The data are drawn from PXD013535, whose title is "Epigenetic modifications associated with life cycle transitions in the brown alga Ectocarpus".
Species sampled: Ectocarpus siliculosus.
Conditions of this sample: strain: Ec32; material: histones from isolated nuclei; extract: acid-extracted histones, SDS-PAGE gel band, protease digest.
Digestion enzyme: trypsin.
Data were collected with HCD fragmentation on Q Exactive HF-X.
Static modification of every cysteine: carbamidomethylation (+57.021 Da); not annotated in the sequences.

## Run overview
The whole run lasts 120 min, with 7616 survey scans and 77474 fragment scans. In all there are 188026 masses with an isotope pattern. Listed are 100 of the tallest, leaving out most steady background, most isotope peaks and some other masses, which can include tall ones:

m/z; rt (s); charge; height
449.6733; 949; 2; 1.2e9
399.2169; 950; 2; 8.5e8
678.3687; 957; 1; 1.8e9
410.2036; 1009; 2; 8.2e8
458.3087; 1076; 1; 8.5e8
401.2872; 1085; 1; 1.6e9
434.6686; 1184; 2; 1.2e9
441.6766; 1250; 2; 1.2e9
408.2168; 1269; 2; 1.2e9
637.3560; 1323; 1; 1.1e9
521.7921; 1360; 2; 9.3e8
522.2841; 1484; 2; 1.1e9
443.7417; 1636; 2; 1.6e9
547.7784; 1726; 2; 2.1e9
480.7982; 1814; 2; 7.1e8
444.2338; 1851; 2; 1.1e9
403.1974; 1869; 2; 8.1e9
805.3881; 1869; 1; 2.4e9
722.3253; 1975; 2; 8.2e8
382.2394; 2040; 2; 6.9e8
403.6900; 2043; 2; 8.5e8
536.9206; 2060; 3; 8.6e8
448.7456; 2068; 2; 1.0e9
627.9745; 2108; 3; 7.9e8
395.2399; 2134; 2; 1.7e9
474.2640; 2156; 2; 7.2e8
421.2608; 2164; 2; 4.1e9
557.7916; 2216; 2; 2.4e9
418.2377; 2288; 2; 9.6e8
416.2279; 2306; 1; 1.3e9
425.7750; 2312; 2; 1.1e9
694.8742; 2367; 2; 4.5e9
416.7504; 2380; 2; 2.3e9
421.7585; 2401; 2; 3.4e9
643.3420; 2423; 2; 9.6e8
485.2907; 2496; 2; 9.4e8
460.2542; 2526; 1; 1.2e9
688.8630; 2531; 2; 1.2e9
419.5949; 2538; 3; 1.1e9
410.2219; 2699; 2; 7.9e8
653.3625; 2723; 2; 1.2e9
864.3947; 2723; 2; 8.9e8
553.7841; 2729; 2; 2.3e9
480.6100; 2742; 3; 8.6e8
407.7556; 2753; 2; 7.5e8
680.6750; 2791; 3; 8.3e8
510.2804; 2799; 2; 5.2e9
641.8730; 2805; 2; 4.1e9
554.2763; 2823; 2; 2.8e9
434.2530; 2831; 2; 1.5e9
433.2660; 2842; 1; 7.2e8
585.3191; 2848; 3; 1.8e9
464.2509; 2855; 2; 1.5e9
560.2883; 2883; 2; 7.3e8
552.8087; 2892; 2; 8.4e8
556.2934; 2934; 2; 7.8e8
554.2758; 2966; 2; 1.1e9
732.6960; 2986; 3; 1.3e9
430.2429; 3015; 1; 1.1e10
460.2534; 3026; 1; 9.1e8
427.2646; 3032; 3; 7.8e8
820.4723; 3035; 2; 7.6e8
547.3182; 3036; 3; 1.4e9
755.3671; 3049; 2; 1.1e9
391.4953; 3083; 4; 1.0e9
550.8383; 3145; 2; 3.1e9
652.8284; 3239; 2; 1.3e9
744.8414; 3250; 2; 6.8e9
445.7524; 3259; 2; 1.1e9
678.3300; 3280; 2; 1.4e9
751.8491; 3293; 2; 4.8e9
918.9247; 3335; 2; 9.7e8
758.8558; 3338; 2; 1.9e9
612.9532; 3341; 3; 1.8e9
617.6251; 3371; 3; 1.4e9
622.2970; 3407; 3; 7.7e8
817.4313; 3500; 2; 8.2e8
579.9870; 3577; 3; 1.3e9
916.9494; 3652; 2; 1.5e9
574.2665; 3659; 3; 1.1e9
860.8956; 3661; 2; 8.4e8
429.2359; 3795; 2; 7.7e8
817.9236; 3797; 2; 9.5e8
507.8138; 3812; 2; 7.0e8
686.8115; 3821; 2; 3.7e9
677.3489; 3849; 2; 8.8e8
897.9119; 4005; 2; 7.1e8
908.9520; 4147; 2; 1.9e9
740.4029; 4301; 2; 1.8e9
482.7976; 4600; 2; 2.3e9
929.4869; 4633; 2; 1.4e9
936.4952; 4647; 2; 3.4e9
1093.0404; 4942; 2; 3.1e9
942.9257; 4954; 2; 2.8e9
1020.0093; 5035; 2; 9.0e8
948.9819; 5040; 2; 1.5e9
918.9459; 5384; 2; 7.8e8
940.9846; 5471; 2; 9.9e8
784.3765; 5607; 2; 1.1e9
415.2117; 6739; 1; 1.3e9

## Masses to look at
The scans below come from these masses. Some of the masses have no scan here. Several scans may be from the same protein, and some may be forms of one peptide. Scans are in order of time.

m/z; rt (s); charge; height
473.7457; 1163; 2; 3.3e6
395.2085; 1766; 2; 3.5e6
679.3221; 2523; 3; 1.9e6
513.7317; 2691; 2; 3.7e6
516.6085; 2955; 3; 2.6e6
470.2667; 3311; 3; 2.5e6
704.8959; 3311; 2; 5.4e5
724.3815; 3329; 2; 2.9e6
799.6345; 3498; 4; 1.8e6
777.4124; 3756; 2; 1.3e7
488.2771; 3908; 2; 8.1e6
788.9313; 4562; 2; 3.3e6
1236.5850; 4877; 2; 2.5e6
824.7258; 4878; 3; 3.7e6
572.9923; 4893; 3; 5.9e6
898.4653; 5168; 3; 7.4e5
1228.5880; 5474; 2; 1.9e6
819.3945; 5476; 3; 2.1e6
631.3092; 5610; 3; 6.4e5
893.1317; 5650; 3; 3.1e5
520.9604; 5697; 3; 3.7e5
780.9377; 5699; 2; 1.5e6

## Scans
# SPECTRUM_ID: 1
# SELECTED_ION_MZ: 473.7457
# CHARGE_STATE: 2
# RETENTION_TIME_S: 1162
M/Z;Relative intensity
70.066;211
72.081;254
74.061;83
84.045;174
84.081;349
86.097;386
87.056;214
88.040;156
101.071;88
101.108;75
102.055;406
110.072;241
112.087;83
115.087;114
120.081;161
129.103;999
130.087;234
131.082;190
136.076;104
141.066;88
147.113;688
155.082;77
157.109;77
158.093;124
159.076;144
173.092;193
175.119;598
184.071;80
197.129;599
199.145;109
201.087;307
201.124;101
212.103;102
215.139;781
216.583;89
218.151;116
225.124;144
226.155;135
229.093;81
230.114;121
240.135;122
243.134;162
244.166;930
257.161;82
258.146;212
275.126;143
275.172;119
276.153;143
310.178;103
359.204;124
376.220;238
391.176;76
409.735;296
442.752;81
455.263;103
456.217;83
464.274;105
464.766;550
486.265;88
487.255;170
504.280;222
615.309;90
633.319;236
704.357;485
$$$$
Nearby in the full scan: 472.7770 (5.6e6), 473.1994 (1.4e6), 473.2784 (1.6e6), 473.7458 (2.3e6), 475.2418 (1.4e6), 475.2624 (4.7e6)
Best match: ELAEQTQK, very high, 99%
Protein: RNA helicase (Esi_0162_0016, D7FLX8)
Fragment matches:
y_1-18 129.103
a_2 215.139
y_1 147.113
y_6 704.357
a_1 102.055
L/I immonium 86.097
K-17 immonium 84.081
y_3 376.220
y_5 633.319
y_1-17 130.087
y_4 504.280
y_2-17 258.146
E-18 immonium 84.045
y_4-17 487.255
b_2 243.134
b_2-18 225.124
y_2 275.172
y_5-18 615.309
Q immonium 101.071
y_4-18 486.265
T immonium 74.061
y_2-18 257.161
K immonium 101.108

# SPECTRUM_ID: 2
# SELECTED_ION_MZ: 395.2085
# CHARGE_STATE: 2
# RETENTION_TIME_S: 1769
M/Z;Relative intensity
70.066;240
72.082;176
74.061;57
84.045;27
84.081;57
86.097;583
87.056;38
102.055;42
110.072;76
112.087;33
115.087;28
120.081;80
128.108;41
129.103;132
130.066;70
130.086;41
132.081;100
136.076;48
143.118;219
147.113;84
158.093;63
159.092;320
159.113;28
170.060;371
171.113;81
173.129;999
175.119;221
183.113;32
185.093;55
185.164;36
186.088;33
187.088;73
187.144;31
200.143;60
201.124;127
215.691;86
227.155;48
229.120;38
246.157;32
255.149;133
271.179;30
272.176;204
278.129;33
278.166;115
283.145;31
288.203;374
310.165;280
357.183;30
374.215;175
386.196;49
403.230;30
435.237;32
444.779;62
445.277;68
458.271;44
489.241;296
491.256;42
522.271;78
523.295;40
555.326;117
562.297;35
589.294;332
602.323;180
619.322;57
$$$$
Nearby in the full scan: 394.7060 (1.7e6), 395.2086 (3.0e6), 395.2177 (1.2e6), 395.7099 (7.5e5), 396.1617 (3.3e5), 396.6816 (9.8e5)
Best match: SIGEDIR, very low, 35% / VTADDIR, very low, 5% / something else, low, 60%
Different peptides fit this precursor.
Protein: RNA helicase (Esi_0162_0016, D7FLX8), if the peptide is right
Fragment matches (top candidate):
a_2 173.129
L/I immonium 86.097
y_2 288.203
y_5 589.294
y_1 175.119
b_2 201.124
y_1-17 158.093
E immonium 102.055
R-17 immonium 112.087
b_2-18 183.113
y_2-17 271.179
y_3 403.230
E-18 immonium 84.045

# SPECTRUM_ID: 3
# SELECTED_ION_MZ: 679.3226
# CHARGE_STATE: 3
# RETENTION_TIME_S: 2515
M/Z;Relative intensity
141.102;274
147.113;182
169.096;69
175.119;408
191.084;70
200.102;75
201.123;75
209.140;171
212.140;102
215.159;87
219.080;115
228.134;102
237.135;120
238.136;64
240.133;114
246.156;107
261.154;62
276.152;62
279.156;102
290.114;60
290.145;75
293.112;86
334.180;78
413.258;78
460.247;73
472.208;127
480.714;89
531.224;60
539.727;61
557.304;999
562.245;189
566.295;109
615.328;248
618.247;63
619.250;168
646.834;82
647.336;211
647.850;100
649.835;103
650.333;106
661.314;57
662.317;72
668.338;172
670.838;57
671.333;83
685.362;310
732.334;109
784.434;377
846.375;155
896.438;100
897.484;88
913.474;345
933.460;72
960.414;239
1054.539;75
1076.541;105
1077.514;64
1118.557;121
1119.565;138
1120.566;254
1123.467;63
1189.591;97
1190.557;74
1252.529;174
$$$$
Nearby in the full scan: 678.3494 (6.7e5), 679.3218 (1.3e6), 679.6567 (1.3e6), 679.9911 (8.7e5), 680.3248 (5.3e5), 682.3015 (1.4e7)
Best match: ARDEM[Oxidation]LNNYEVQPAVDR, very high, 99%
Protein: DUF1230 family protein (Esi_0350_0024, D7FZ05)
Fragment matches:
y_5 557.304
y_1 175.119
y_7 784.434
y_8 913.474
y_6 685.362
internal PA-28 141.102
b_8 960.414
b_9^2 562.245
b_10 1252.529
y_6-17 668.338
b_5 619.250
b_7 846.375
b_4 472.208
b_6 732.334
y_9 1076.541
y_5^2 279.156
internal LN 228.134
y_8-17 896.438
b_8^2 480.714
internal YE 293.112
y_6-18^2 334.180
y_2 290.145
y_4 460.247
internal PA 169.096
b_9 1123.467
b_10-17^2 618.247

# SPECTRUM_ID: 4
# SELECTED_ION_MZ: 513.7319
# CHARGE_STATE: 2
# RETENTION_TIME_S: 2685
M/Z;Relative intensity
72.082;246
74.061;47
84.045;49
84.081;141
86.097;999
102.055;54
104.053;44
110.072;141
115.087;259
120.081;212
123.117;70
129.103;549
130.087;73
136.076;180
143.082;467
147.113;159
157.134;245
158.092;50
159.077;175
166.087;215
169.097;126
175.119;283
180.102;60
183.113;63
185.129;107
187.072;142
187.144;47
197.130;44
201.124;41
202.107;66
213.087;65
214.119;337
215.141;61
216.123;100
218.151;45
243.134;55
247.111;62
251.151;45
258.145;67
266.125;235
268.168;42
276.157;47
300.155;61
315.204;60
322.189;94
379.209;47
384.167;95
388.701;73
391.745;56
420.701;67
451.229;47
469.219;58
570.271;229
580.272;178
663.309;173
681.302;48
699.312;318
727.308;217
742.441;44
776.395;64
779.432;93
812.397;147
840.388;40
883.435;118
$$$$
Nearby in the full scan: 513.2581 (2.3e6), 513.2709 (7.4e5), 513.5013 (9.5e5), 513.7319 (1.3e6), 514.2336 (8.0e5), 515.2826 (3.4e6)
Best match: DAIM[Oxidation]EEFR, very high, 99%
Protein: RNA helicase (Esi_0162_0016, D7FLX8)
Fragment matches:
L/I immonium 86.097
y_1 175.119
y_5 727.308
F immonium 120.081
y_4 580.272
a_2 159.077
y_5-64 663.309
b_2 187.072
y_2 322.189
y_6-64^2 388.701
y_6^2 420.701
y_6-64 776.395
b_3 300.155
E immonium 102.055
y_1-17 158.092
E-18 immonium 84.045
y_3 451.229
M immonium 104.053
y_6 840.388

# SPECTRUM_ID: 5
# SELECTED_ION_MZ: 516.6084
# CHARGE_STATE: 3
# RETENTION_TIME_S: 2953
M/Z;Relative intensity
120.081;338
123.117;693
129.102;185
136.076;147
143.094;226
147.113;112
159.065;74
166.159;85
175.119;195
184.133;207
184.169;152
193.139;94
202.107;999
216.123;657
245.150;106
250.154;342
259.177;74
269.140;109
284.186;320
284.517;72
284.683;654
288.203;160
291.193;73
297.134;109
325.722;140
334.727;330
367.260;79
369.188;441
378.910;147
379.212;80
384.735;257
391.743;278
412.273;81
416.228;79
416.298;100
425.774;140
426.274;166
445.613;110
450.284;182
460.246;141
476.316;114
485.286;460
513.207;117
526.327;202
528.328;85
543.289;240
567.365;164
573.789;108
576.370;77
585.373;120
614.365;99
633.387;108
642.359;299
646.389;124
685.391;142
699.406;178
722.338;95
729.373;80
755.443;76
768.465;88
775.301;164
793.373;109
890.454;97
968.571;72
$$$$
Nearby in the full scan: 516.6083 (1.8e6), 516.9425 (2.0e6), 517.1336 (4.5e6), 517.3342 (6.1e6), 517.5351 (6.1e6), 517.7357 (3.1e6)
Best match: ARDSLVLAADM[Oxidation]IEK, moderate, 75% / something else, very low, 25%
Protein: Proteasome activator PA28 C-terminal domain-containing protein (Esi_0638_0004, D7G5E6), if the peptide is right
Fragment matches:
b_6 642.359
b_5 543.289
y_1-18 129.102
y_1 147.113
y_7 793.373
a_6 614.365
y_6 722.338
y_7-64 729.373
b_7 755.443

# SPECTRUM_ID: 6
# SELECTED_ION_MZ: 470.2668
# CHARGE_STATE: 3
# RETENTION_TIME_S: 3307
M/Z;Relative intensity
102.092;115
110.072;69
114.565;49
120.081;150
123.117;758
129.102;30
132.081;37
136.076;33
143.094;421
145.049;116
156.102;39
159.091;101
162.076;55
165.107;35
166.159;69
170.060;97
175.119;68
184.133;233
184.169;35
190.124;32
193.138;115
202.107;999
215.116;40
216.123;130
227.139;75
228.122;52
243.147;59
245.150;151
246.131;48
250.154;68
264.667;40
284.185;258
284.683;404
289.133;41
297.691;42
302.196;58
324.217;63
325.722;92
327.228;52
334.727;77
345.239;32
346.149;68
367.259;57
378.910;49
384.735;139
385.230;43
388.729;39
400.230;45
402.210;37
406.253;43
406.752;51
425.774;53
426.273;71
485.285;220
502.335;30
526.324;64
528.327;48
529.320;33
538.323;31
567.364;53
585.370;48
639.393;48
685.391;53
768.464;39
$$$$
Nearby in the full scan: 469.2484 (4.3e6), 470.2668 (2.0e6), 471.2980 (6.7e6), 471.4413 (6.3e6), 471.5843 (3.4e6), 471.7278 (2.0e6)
Best match: WFVSLHHTLLR, high, 90%
Protein: Proteasome activator PA28 C-terminal domain-containing protein (Esi_0638_0004, D7G5E6)
Fragment matches:
F immonium 120.081
W immonium 159.091
H immonium 110.072
y_1 175.119
y_5 639.393
y_6^2 388.729
y_9-18^2 529.320
y_9^2 538.323
y_4 502.335

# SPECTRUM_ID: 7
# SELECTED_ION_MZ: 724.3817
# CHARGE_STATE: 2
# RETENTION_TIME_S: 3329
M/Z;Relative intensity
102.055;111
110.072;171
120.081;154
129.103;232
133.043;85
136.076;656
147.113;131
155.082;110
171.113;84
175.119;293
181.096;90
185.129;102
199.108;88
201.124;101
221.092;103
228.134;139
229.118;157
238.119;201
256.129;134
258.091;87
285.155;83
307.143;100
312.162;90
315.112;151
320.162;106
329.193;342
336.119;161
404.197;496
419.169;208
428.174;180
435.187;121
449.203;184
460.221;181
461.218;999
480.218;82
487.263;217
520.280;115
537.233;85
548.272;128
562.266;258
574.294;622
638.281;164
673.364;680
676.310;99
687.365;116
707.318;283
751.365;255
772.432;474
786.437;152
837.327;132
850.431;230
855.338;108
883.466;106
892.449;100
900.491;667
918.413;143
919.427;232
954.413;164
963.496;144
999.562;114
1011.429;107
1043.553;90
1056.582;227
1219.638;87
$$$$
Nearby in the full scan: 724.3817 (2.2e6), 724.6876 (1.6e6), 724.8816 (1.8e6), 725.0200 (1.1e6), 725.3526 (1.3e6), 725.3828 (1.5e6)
Best match: LDYGVQVVSGTPGR, very high, 99%
Protein: RNA helicase (Esi_0162_0016, D7FLX8)
Fragment matches:
y_7 673.364
y_9 900.491
Y immonium 136.076
y_6 574.294
y_8 772.432
y_3 329.193
y_1 175.119
y_11 1056.582
y_5 487.263
internal GTP-18 238.119
b_4 449.203
internal DYG 336.119
b_2 229.118
internal VQ 228.134
internal GTP 256.129
b_5 548.272
internal DYGV 435.187
y_11-17^2 520.280
y_10 999.562
internal PG 155.082
internal YGV 320.162
y_9-17 883.466
internal YG 221.092
a_2 201.124
internal TP-18 181.096
internal TP 199.108
y_12 1219.638
internal TP-28 171.113
internal GVQ 285.155

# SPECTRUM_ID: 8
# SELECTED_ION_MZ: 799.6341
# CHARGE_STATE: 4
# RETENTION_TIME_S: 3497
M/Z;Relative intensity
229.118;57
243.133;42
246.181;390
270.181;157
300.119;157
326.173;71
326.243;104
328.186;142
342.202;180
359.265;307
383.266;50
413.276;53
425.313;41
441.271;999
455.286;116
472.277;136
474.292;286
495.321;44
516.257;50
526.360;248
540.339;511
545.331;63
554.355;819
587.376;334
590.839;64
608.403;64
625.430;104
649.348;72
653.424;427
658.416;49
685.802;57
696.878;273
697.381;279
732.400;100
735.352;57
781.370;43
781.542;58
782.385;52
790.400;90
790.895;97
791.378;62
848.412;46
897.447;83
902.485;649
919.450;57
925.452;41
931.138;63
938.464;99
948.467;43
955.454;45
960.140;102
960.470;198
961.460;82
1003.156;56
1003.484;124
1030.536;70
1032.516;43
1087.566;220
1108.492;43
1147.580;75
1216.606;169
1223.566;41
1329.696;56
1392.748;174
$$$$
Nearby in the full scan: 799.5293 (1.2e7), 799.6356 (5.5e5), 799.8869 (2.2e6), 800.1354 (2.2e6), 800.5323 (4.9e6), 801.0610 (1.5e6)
Best match: TSESTSTEEK[Methyl]TSESSFAPDSANHLIALDVK, very low, 15% / TSESTSTE[Methyl]EKTSESSFAPDSANHLIALDVK, very low, 5% / TSESTSTEE[Methyl]KTSESSFAPDSANHLIALDVK, very low, 5% / TSESTSTEEKTSE[Methyl]SSFAPDSANHLIALDVK, very low, 5% / something else, moderate, 70%
The peaks do not settle the modification site.
Protein: Proteasome activator PA28 C-terminal domain-containing protein (Esi_0638_0004, D7G5E6), if the peptide is right
Fragment matches (top candidate):
y_2 246.181
y_4 474.292
y_13^2+i 697.381
y_13^2 696.878
y_27^3+i 960.470
y_13 1392.748
b_3-18 300.119
y_28^3+i 1003.484
y_27^3 960.140
y_14^2 732.400
y_25^3 897.447
y_11^2 590.839
y_5 545.331
y_26^3 931.138
y_28^3 1003.156
y_6 658.416

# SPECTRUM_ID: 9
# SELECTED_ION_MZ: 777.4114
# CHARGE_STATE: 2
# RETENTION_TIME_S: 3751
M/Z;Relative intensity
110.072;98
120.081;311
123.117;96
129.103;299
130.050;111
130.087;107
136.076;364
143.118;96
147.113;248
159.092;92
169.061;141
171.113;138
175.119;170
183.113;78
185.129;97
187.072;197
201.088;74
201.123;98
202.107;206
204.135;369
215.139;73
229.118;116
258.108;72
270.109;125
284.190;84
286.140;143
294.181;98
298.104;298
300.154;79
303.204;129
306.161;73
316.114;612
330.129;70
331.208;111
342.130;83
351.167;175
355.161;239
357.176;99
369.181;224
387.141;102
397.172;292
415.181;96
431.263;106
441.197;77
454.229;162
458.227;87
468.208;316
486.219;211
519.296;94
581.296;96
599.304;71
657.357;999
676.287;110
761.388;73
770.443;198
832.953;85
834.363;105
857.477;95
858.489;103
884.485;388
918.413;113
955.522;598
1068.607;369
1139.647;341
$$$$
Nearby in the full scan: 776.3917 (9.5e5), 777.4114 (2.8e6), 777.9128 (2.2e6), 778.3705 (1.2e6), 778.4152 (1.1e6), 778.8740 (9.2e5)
Best match: EGEVALANLPEQVGK, very high, 99%
Protein: Proteasome activator PA28 C-terminal domain-containing protein (Esi_0638_0004, D7G5E6)
Fragment matches:
y_6 657.357
b_3 316.114
y_9 955.522
y_8 884.485
y_2 204.135
y_10 1068.607
y_11 1139.647
b_5-18 468.208
y_1-18 129.103
b_3-18 298.104
b_4-18 397.172
y_1 147.113
internal PEQ 355.161
b_5 486.219
y_7 770.443
b_2 187.072
internal NLPE 454.229
internal GEV 286.140
b_2-18 169.061
internal VA 171.113
y_3 303.204
internal EV 229.118
y_1-17 130.087
y_4 431.263
internal EQV 357.176
internal EV-28 201.123
internal AL 185.129
b_4 415.181
b_6-18 581.296
internal VA-28 143.118
a_5 458.227
internal EVA 300.154
internal EQ 258.108
b_6 599.304

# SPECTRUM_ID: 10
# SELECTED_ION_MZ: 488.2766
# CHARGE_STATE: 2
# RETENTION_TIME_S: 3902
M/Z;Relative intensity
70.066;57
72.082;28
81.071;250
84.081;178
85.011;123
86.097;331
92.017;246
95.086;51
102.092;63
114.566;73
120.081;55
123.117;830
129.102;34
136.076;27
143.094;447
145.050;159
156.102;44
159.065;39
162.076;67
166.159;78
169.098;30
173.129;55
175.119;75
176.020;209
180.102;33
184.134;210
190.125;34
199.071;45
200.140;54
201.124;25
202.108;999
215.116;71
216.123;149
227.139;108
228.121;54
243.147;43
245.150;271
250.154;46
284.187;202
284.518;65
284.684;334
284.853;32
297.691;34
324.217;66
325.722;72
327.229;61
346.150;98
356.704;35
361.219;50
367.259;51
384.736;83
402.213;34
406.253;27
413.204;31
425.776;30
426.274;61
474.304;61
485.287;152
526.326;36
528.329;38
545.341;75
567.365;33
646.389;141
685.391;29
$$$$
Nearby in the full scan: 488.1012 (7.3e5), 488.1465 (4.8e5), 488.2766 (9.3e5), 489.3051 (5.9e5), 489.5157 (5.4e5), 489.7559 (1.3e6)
Best match: [Acetyl]-SSLTAISVR, high, 90%
Protein: Proteasome activator PA28 C-terminal domain-containing protein (Esi_0638_0004, D7G5E6)
Fragment matches:
L/I immonium 86.097
y_6 646.389
y_1 175.119
y_5 545.341
y_4 474.304
y_3 361.219
b_2-18 199.071
b_4-18 413.204
V immonium 72.082

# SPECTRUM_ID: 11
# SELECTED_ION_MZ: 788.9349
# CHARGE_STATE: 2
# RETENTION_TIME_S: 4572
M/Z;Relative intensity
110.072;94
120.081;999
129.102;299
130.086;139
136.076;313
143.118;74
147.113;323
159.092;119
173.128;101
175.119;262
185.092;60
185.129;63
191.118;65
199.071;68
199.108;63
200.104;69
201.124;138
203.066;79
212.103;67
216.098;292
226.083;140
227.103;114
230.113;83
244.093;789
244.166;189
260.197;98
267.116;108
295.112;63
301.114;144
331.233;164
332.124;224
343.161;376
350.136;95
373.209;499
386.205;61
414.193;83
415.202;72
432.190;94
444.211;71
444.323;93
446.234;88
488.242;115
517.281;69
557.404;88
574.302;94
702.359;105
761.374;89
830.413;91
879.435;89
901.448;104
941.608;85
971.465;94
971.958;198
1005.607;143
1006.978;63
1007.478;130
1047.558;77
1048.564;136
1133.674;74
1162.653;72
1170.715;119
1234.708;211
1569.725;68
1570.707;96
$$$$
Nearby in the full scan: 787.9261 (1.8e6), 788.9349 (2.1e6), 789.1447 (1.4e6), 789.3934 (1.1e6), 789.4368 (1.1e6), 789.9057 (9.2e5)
Best match: NEVTQTM[Oxidation]SILLALK, very high, 99%
Protein: Proteasome activator PA28 C-terminal domain-containing protein (Esi_0638_0004, D7G5E6)
Fragment matches:
b_2 244.093
b_3 343.161
y_1 147.113
y_1-18 129.102
a_2 216.098
y_11 1234.708
y_3 331.233
y_9 1005.607
b_2-18 226.083
y_1-17 130.086
y_11-64 1170.715
y_2 260.197
y_4 444.323
y_5 557.404
y_9-64 941.608
y_10 1133.674
b_4 444.211

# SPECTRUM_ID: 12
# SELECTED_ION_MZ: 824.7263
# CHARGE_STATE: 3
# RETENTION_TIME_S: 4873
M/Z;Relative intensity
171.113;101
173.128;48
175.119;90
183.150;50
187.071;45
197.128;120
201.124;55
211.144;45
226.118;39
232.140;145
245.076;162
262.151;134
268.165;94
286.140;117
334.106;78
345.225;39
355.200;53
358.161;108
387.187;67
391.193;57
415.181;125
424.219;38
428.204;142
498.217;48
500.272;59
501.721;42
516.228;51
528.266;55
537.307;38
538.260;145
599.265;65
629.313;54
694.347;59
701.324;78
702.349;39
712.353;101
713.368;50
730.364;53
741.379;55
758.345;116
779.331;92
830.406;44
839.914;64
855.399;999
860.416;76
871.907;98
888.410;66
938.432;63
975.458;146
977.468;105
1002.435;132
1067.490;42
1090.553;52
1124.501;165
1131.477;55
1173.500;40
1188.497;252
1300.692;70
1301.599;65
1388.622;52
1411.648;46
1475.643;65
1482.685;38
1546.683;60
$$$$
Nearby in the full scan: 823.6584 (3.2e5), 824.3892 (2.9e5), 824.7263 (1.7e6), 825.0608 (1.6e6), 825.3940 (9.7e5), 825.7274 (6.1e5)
Best match: GIDELTTPVASSLGEM[Oxidation]PGYFESR, very high, 99%
Protein: Proteasome activator PA28 C-terminal domain-containing protein (Esi_0638_0004, D7G5E6)
Fragment matches:
y_7 855.399
y_10 1188.497
y_10-64 1124.501
internal DE 245.076
y_4 538.260
y_7^2 428.204
y_2 262.151
y_8 1002.435
b_4 415.181
internal PV 197.128
b_3 286.140
y_6 758.345
internal IDE 358.161
b_2 171.113
b_7-18 712.353
y_16^2 871.907
internal PVA 268.165
y_1 175.119
internal GEM[Oxidation] 334.106
y_5 701.324
a_4 387.187
y_13 1475.643
y_8-64 938.432
y_14 1546.683
a_5 500.272
y_3 391.193
y_9 1131.477
b_5 528.266
internal SL 201.124
b_6 629.313
internal PVAS 355.200
b_7 730.364
y_12 1388.622
internal SL-28 173.128
y_13-64 1411.648
internal GE 187.071
y_8^2 501.721
y_14-64 1482.685

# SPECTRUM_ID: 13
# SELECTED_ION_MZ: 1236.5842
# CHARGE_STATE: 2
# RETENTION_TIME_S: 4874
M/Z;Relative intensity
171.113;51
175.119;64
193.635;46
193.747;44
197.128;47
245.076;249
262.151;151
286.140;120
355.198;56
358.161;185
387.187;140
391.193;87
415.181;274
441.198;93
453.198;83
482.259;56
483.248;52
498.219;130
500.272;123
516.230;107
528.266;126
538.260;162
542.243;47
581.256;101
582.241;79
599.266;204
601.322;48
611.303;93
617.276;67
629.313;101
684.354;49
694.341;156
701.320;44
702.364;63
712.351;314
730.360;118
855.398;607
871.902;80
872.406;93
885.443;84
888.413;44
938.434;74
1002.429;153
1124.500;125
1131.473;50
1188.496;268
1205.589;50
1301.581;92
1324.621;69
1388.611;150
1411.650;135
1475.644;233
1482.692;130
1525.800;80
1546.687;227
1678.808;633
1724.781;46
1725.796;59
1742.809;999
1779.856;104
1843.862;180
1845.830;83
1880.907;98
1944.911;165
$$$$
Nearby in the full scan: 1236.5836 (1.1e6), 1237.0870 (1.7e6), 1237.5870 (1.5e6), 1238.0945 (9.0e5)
Same neutral mass as scan 12, in a different charge state and at about the same time. Recurring here: that scan's y_7, y_8, y_9, y_10, y_12, y_13, y_14 and y_16^2.
Best match: GIDELTTPVASSLGEM[Oxidation]PGYFESR, very high, 99%
Protein: Proteasome activator PA28 C-terminal domain-containing protein (Esi_0638_0004, D7G5E6)
Fragment matches:
y_16 1742.809
y_16-64 1678.808
y_7 855.398
b_7-18 712.351
b_4 415.181
y_10 1188.496
internal DE 245.076
y_13 1475.644
y_14 1546.687
internal IDE 358.161
y_17 1843.862
y_18 1944.911
y_4 538.260
y_8 1002.429
y_2 262.151
y_12 1388.611
a_4 387.187
y_13-64 1411.650
y_14-64 1482.692
b_5 528.266
y_10-64 1124.500
a_5 500.272
b_3 286.140
b_7 730.360
y_17-64 1779.856
b_6 629.313
y_18-64 1880.907
y_16^2+i 872.406
b_6-18 611.303
y_11 1301.581
y_3 391.193
y_16^2 871.902
y_8-64 938.434
y_12-64 1324.621
y_1 175.119
a_7 702.364
y_16-18+i 1725.796
internal PVAS 355.198
b_2 171.113
y_9 1131.473
a_6 601.322
internal PV 197.128
y_16-18 1724.781
y_5 701.320

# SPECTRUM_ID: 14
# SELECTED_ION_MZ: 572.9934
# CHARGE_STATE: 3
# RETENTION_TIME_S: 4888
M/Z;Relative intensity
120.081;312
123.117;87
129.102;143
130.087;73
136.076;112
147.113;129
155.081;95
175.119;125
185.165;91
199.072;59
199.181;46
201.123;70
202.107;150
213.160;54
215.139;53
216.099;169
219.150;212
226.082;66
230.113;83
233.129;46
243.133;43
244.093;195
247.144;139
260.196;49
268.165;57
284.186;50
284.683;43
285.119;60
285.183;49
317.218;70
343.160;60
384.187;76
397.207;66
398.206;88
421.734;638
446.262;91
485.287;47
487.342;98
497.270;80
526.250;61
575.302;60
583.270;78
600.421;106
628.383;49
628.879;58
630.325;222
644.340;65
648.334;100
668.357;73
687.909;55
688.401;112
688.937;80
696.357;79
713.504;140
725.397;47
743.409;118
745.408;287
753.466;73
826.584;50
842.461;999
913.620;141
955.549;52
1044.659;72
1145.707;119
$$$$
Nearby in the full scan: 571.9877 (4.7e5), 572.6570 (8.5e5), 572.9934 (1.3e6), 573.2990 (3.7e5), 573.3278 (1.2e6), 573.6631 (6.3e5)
Relative to scan 11, this peptide measures about 140.10 Da heavier. The peaks in common include scan 11's b_2 and b_3. Moved by the same mass: scan 11's y_9 to 1145.707 (y_10 here).
Best match: NEVTQTMSILLALKR, very high, 99%
Protein: Proteasome activator PA28 C-terminal domain-containing protein (Esi_0638_0004, D7G5E6)
Fragment matches:
b_2 244.093
a_2 216.099
y_8 913.620
y_6 713.504
y_1 175.119
y_10 1145.707
y_5 600.421
y_9 1044.659
b_2-18 226.082
b_3 343.160
y_11-17^2 628.879
y_12^2 687.909
y_7 826.584
y_11-18^2 628.383
Likely interfering peptide: FVVGSGTIIPGLEEGIK/3 at m/z 572.66, with y_1 147.113, b_2 247.144, y_2 260.196, y_3 317.218, y_4 446.262, y_5 575.302, b_7 648.334, y_7 745.408, y_8 842.461, y_9 955.549

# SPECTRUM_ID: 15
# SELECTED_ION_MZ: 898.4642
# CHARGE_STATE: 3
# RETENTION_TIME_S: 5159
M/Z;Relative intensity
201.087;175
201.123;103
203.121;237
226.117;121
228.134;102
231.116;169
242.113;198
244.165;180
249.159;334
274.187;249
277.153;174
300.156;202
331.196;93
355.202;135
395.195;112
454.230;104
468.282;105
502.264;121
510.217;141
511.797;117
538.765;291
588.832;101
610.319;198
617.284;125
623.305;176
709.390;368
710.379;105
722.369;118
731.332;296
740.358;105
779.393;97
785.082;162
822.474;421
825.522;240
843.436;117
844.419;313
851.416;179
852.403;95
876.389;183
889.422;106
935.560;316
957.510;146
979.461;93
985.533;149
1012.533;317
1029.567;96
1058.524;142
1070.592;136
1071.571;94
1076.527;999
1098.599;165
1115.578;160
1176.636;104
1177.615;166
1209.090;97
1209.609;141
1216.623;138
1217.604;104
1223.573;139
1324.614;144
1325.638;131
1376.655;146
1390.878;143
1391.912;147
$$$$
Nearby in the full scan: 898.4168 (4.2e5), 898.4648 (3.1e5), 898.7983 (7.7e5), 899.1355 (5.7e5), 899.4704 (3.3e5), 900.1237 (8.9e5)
Best match: YLPPSTQVVLISATM[Oxidation]PQEVLDM[Oxidation]TK, very high, 99%
Protein: RNA helicase (Esi_0162_0016, D7FLX8)
Fragment matches:
y_9 1076.527
a_2 249.159
y_9-64 1012.533
y_9^2 538.765
internal PPSTQV 610.319
y_7 851.416
y_5 623.305
b_2 277.153
b_10 1098.599
b_9 985.533
y_11 1324.614
y_9-18 1058.524
y_4 510.217
y_10 1223.573
y_6 722.369
y_3 395.195
internal PQEV 454.230
y_3-64 331.196
y_8 979.461

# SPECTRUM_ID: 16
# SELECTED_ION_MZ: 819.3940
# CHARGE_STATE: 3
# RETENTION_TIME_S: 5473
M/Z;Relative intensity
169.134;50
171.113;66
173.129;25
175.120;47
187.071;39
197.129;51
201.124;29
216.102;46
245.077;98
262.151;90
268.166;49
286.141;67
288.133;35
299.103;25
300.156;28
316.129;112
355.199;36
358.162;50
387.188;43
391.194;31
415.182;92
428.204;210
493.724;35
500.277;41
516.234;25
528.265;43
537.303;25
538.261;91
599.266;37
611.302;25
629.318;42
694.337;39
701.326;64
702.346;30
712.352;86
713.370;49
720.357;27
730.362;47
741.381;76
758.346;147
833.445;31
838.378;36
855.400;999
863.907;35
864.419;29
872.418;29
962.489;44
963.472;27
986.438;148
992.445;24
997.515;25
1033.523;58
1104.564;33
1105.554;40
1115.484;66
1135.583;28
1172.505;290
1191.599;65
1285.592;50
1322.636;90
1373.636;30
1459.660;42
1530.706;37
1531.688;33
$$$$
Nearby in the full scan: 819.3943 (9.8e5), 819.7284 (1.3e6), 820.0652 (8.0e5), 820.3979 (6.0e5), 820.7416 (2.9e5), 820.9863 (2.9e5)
Against scan 13, this peptide measures about 15.99 Da lighter. Recurring here: scan 13's b_6, b_7, y_1, y_2, y_3, y_4, y_5 and y_7. Moved by the same mass: scan 13's y_8 to 986.438, y_9 to 1115.484, y_10 to 1172.505, y_11 to 1285.592, y_13 to 1459.660.
Best match: GIDELTTPVASSLGEMPGYFESR, very high, 99%
Protein: Proteasome activator PA28 C-terminal domain-containing protein (Esi_0638_0004, D7G5E6)
Fragment matches:
y_7 855.400
y_10 1172.505
y_7^2 428.204
y_8 986.438
y_6 758.346
internal DE 245.077
b_4 415.182
y_4 538.261
y_2 262.151
b_7-18 712.352
b_3 286.141
y_9 1115.484
b_2 171.113
y_5 701.326
internal PV 197.129
internal PV-28 169.134
y_11 1285.592
internal IDE 358.162
internal PVA 268.166
y_1 175.120
b_7 730.362
b_5 528.265
a_4 387.188
y_13 1459.660
b_6 629.318
internal GE 187.071
y_7-17 838.378
internal PVAS 355.199
y_16^2 863.907
y_8^2 493.724
y_3 391.194
internal SL 201.124
internal TTP 300.156
internal SL-28 173.129
b_6-18 611.302
b_10 997.515

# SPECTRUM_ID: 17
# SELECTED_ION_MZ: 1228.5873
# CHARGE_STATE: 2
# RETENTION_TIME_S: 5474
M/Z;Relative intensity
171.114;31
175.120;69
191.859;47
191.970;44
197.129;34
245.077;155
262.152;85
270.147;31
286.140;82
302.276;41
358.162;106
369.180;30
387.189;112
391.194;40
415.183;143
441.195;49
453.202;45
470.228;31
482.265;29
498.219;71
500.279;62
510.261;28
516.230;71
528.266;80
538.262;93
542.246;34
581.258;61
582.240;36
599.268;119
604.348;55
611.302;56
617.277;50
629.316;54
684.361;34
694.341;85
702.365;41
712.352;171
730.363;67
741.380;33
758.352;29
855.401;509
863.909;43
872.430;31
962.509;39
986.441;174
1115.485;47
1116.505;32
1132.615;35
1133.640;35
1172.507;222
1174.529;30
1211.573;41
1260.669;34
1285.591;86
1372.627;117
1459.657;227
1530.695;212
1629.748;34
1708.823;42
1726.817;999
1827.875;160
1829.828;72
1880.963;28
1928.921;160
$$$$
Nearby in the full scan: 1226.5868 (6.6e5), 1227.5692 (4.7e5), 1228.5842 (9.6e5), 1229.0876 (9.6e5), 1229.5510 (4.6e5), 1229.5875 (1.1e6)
Same neutral mass as scan 16, in a different charge state and at about the same time. Recurring here: scan 16's y_6, y_7, y_8, y_9, y_10, y_11, y_13 and y_16^2.
Best match: GIDELTTPVASSLGEMPGYFESR, very high, 99%
Protein: Proteasome activator PA28 C-terminal domain-containing protein (Esi_0638_0004, D7G5E6)
Fragment matches:
y_16 1726.817
y_7 855.401
y_13 1459.657
y_10 1172.507
y_14 1530.695
y_8 986.441
b_7-18 712.352
y_18 1928.921
y_17 1827.875
internal DE 245.077
b_4 415.183
y_12 1372.627
a_4 387.189
internal IDE 358.162
y_4 538.262
y_11 1285.591
y_2 262.152
b_3 286.140
b_5 528.266
y_1 175.120
b_7 730.363
b_6-18 611.302
b_6 629.316
y_9 1115.485
y_16^2 863.909
a_7 702.365
y_3 391.194
y_15 1629.748
internal PV 197.129
b_2 171.114
y_6 758.352
b_5-18 510.261

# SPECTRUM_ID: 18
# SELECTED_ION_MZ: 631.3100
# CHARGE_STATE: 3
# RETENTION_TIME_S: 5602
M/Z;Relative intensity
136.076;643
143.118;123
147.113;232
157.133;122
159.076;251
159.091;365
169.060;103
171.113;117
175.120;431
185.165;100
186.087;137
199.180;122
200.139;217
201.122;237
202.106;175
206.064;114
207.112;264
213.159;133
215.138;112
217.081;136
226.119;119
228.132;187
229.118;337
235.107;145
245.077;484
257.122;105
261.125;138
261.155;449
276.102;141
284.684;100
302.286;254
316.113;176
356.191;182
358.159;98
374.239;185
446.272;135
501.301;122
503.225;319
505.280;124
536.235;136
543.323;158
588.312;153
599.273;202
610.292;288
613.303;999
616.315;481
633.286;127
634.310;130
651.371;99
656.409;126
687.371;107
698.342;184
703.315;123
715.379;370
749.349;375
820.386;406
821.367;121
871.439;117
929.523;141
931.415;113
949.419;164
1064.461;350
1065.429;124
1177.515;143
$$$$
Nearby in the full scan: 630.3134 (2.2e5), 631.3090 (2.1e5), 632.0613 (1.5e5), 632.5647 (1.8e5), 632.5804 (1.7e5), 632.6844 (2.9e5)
Best match: NLQM[Oxidation]LVIDEADEMLNK, very high, 99%
Protein: RNA helicase (Esi_0162_0016, D7FLX8)
Fragment matches:
b_5 616.315
y_2 261.155
y_7 820.386
y_6 749.349
b_6 715.379
y_9 1064.461
b_4 503.225
y_1 147.113
a_2 200.139
b_2 228.132
y_3 374.239
b_3 356.191
internal DEA 316.113
y_8 949.419
y_4 505.280
y_8-18 931.415
internal IDE 358.159

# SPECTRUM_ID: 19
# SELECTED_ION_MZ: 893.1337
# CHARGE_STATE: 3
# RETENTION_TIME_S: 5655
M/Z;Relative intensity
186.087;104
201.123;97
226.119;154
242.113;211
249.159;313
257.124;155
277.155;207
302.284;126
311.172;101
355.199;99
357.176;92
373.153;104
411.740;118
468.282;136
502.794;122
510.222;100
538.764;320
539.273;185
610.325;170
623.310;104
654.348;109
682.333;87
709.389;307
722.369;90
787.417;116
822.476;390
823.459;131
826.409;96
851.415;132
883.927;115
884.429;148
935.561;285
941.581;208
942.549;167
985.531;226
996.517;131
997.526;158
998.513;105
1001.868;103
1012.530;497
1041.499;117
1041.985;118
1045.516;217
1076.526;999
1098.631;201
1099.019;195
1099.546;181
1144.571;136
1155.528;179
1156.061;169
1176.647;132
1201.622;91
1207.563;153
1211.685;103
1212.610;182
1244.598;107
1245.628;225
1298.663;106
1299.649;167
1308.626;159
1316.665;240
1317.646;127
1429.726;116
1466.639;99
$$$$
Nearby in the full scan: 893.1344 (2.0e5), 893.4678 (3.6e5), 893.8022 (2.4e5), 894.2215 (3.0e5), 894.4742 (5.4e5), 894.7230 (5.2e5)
Compared with scan 15, the neutral mass is about 15.99 Da lighter. Shared peaks include scan 15's b_2, b_9, y_4, y_5, y_6, y_7, y_9 and y_9^2. Moved by the same mass: that scan's y_10 to 1207.563, y_11 to 1308.626.
Best match: YLPPSTQVVLISATMPQEVLDM[Oxidation]TK, high, 90%
Protein: RNA helicase (Esi_0162_0016, D7FLX8)
Fragment matches:
y_9 1076.526
y_9-64 1012.530
y_9^2 538.764
a_2 249.159
b_9 985.531
b_2 277.155
b_10 1098.631
y_11 1308.626
y_10 1207.563
y_7 851.415
y_7-64 787.417
y_5 623.310
b_11 1211.685
y_4 510.222
internal QEV 357.176
y_6 722.369

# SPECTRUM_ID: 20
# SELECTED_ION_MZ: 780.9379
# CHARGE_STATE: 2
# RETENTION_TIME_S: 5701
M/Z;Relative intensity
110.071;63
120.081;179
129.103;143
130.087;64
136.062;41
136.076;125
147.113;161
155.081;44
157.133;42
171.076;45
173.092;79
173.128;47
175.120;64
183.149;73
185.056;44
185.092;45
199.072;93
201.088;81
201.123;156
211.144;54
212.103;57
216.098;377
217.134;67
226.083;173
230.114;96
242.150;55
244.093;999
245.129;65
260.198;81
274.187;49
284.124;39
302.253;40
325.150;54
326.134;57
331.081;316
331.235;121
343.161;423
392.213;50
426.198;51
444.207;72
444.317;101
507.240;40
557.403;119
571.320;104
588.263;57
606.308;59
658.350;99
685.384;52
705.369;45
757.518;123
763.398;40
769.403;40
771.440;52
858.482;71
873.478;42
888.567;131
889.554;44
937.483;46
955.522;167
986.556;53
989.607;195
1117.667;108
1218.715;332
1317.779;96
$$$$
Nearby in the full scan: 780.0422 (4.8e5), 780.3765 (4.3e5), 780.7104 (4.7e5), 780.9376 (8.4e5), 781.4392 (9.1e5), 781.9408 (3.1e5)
Against scan 11, the neutral mass is about 15.99 Da lighter. The peaks in common include scan 11's b_2, b_3, b_4, y_1, y_2, y_3, y_4 and y_5. Shifted by that mass: scan 11's y_9 to 989.607, y_10 to 1117.667, y_11 to 1218.715.
Best match: NEVTQTMSILLALK, very high, 99%
Protein: Proteasome activator PA28 C-terminal domain-containing protein (Esi_0638_0004, D7G5E6)
Fragment matches:
b_2 244.093
b_3 343.161
a_2 216.098
y_11 1218.715
y_9 989.607
b_2-18 226.083
y_1 147.113
internal VT 201.123
y_1-18 129.103
y_8 888.567
y_7 757.518
y_3 331.235
y_5 557.403
y_10 1117.667
y_4 444.317
y_12 1317.779
internal TQ 230.114
y_2 260.198
b_4 444.207
y_1-17 130.087
b_3-17 326.134
internal TQ-18 212.103
b_3-18 325.150
b_4-18 426.198
internal VT-28 173.128

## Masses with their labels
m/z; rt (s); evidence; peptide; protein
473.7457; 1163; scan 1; ELAEQTQK; RNA helicase (D7FLX8)
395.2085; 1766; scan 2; SIGEDIR (only a guess); RNA helicase (D7FLX8), if the peptide is right
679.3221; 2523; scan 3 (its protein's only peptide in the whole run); ARDEM[Oxidation]LNNYEVQPAVDR; DUF1230 family protein (D7FZ05) (rests on one peptide)
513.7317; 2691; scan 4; DAIM[Oxidation]EEFR; RNA helicase (D7FLX8)
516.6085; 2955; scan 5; ARDSLVLAADM[Oxidation]IEK (uncertain); Proteasome activator PA28 C-terminal domain-containing protein (D7G5E6), if the peptide is right
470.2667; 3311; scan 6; WFVSLHHTLLR; Proteasome activator PA28 C-terminal domain-containing protein (D7G5E6)
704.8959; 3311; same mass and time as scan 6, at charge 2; WFVSLHHTLLR; Proteasome activator PA28 C-terminal domain-containing protein (D7G5E6)
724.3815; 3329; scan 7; LDYGVQVVSGTPGR; RNA helicase (D7FLX8)
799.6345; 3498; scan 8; TSESTSTEEK[Methyl]TSESSFAPDSANHLIALDVK (only a guess); Proteasome activator PA28 C-terminal domain-containing protein (D7G5E6), if the peptide is right
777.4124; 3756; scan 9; EGEVALANLPEQVGK; Proteasome activator PA28 C-terminal domain-containing protein (D7G5E6)
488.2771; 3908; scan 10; [Acetyl]-SSLTAISVR; Proteasome activator PA28 C-terminal domain-containing protein (D7G5E6)
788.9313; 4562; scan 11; NEVTQTM[Oxidation]SILLALK; Proteasome activator PA28 C-terminal domain-containing protein (D7G5E6)
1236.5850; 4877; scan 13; GIDELTTPVASSLGEM[Oxidation]PGYFESR; Proteasome activator PA28 C-terminal domain-containing protein (D7G5E6)
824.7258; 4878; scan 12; GIDELTTPVASSLGEM[Oxidation]PGYFESR; Proteasome activator PA28 C-terminal domain-containing protein (D7G5E6)
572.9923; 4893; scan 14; NEVTQTMSILLALKR; Proteasome activator PA28 C-terminal domain-containing protein (D7G5E6)
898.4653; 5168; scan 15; YLPPSTQVVLISATM[Oxidation]PQEVLDM[Oxidation]TK; RNA helicase (D7FLX8)
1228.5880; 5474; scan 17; GIDELTTPVASSLGEMPGYFESR; Proteasome activator PA28 C-terminal domain-containing protein (D7G5E6)
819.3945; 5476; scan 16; GIDELTTPVASSLGEMPGYFESR; Proteasome activator PA28 C-terminal domain-containing protein (D7G5E6)
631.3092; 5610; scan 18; NLQM[Oxidation]LVIDEADEMLNK; RNA helicase (D7FLX8)
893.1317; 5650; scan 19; YLPPSTQVVLISATMPQEVLDM[Oxidation]TK; RNA helicase (D7FLX8)
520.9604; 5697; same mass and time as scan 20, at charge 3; NEVTQTMSILLALK; Proteasome activator PA28 C-terminal domain-containing protein (D7G5E6)
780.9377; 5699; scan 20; NEVTQTMSILLALK; Proteasome activator PA28 C-terminal domain-containing protein (D7G5E6)

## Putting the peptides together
- Scans 1, 4, 7, 15, 18 and 19: 5 peptides of RNA helicase (Esi_0162_0016, D7FLX8). These scans cover residues 108-115, 144-157, 171-186, 198-221 and 308-315 of its 402 residues. Scan 2 may belong here too.
- Scans 6, 9, 10, 11, 12, 13, 14, 16, 17 and 20: 6 peptides of Proteasome activator PA28 C-terminal domain-containing protein (Esi_0638_0004, D7G5E6). These scans cover residues 2-25, 72-86, 112-134 and 199-209 of its 244 residues. Scans 5 and 8 may belong here too.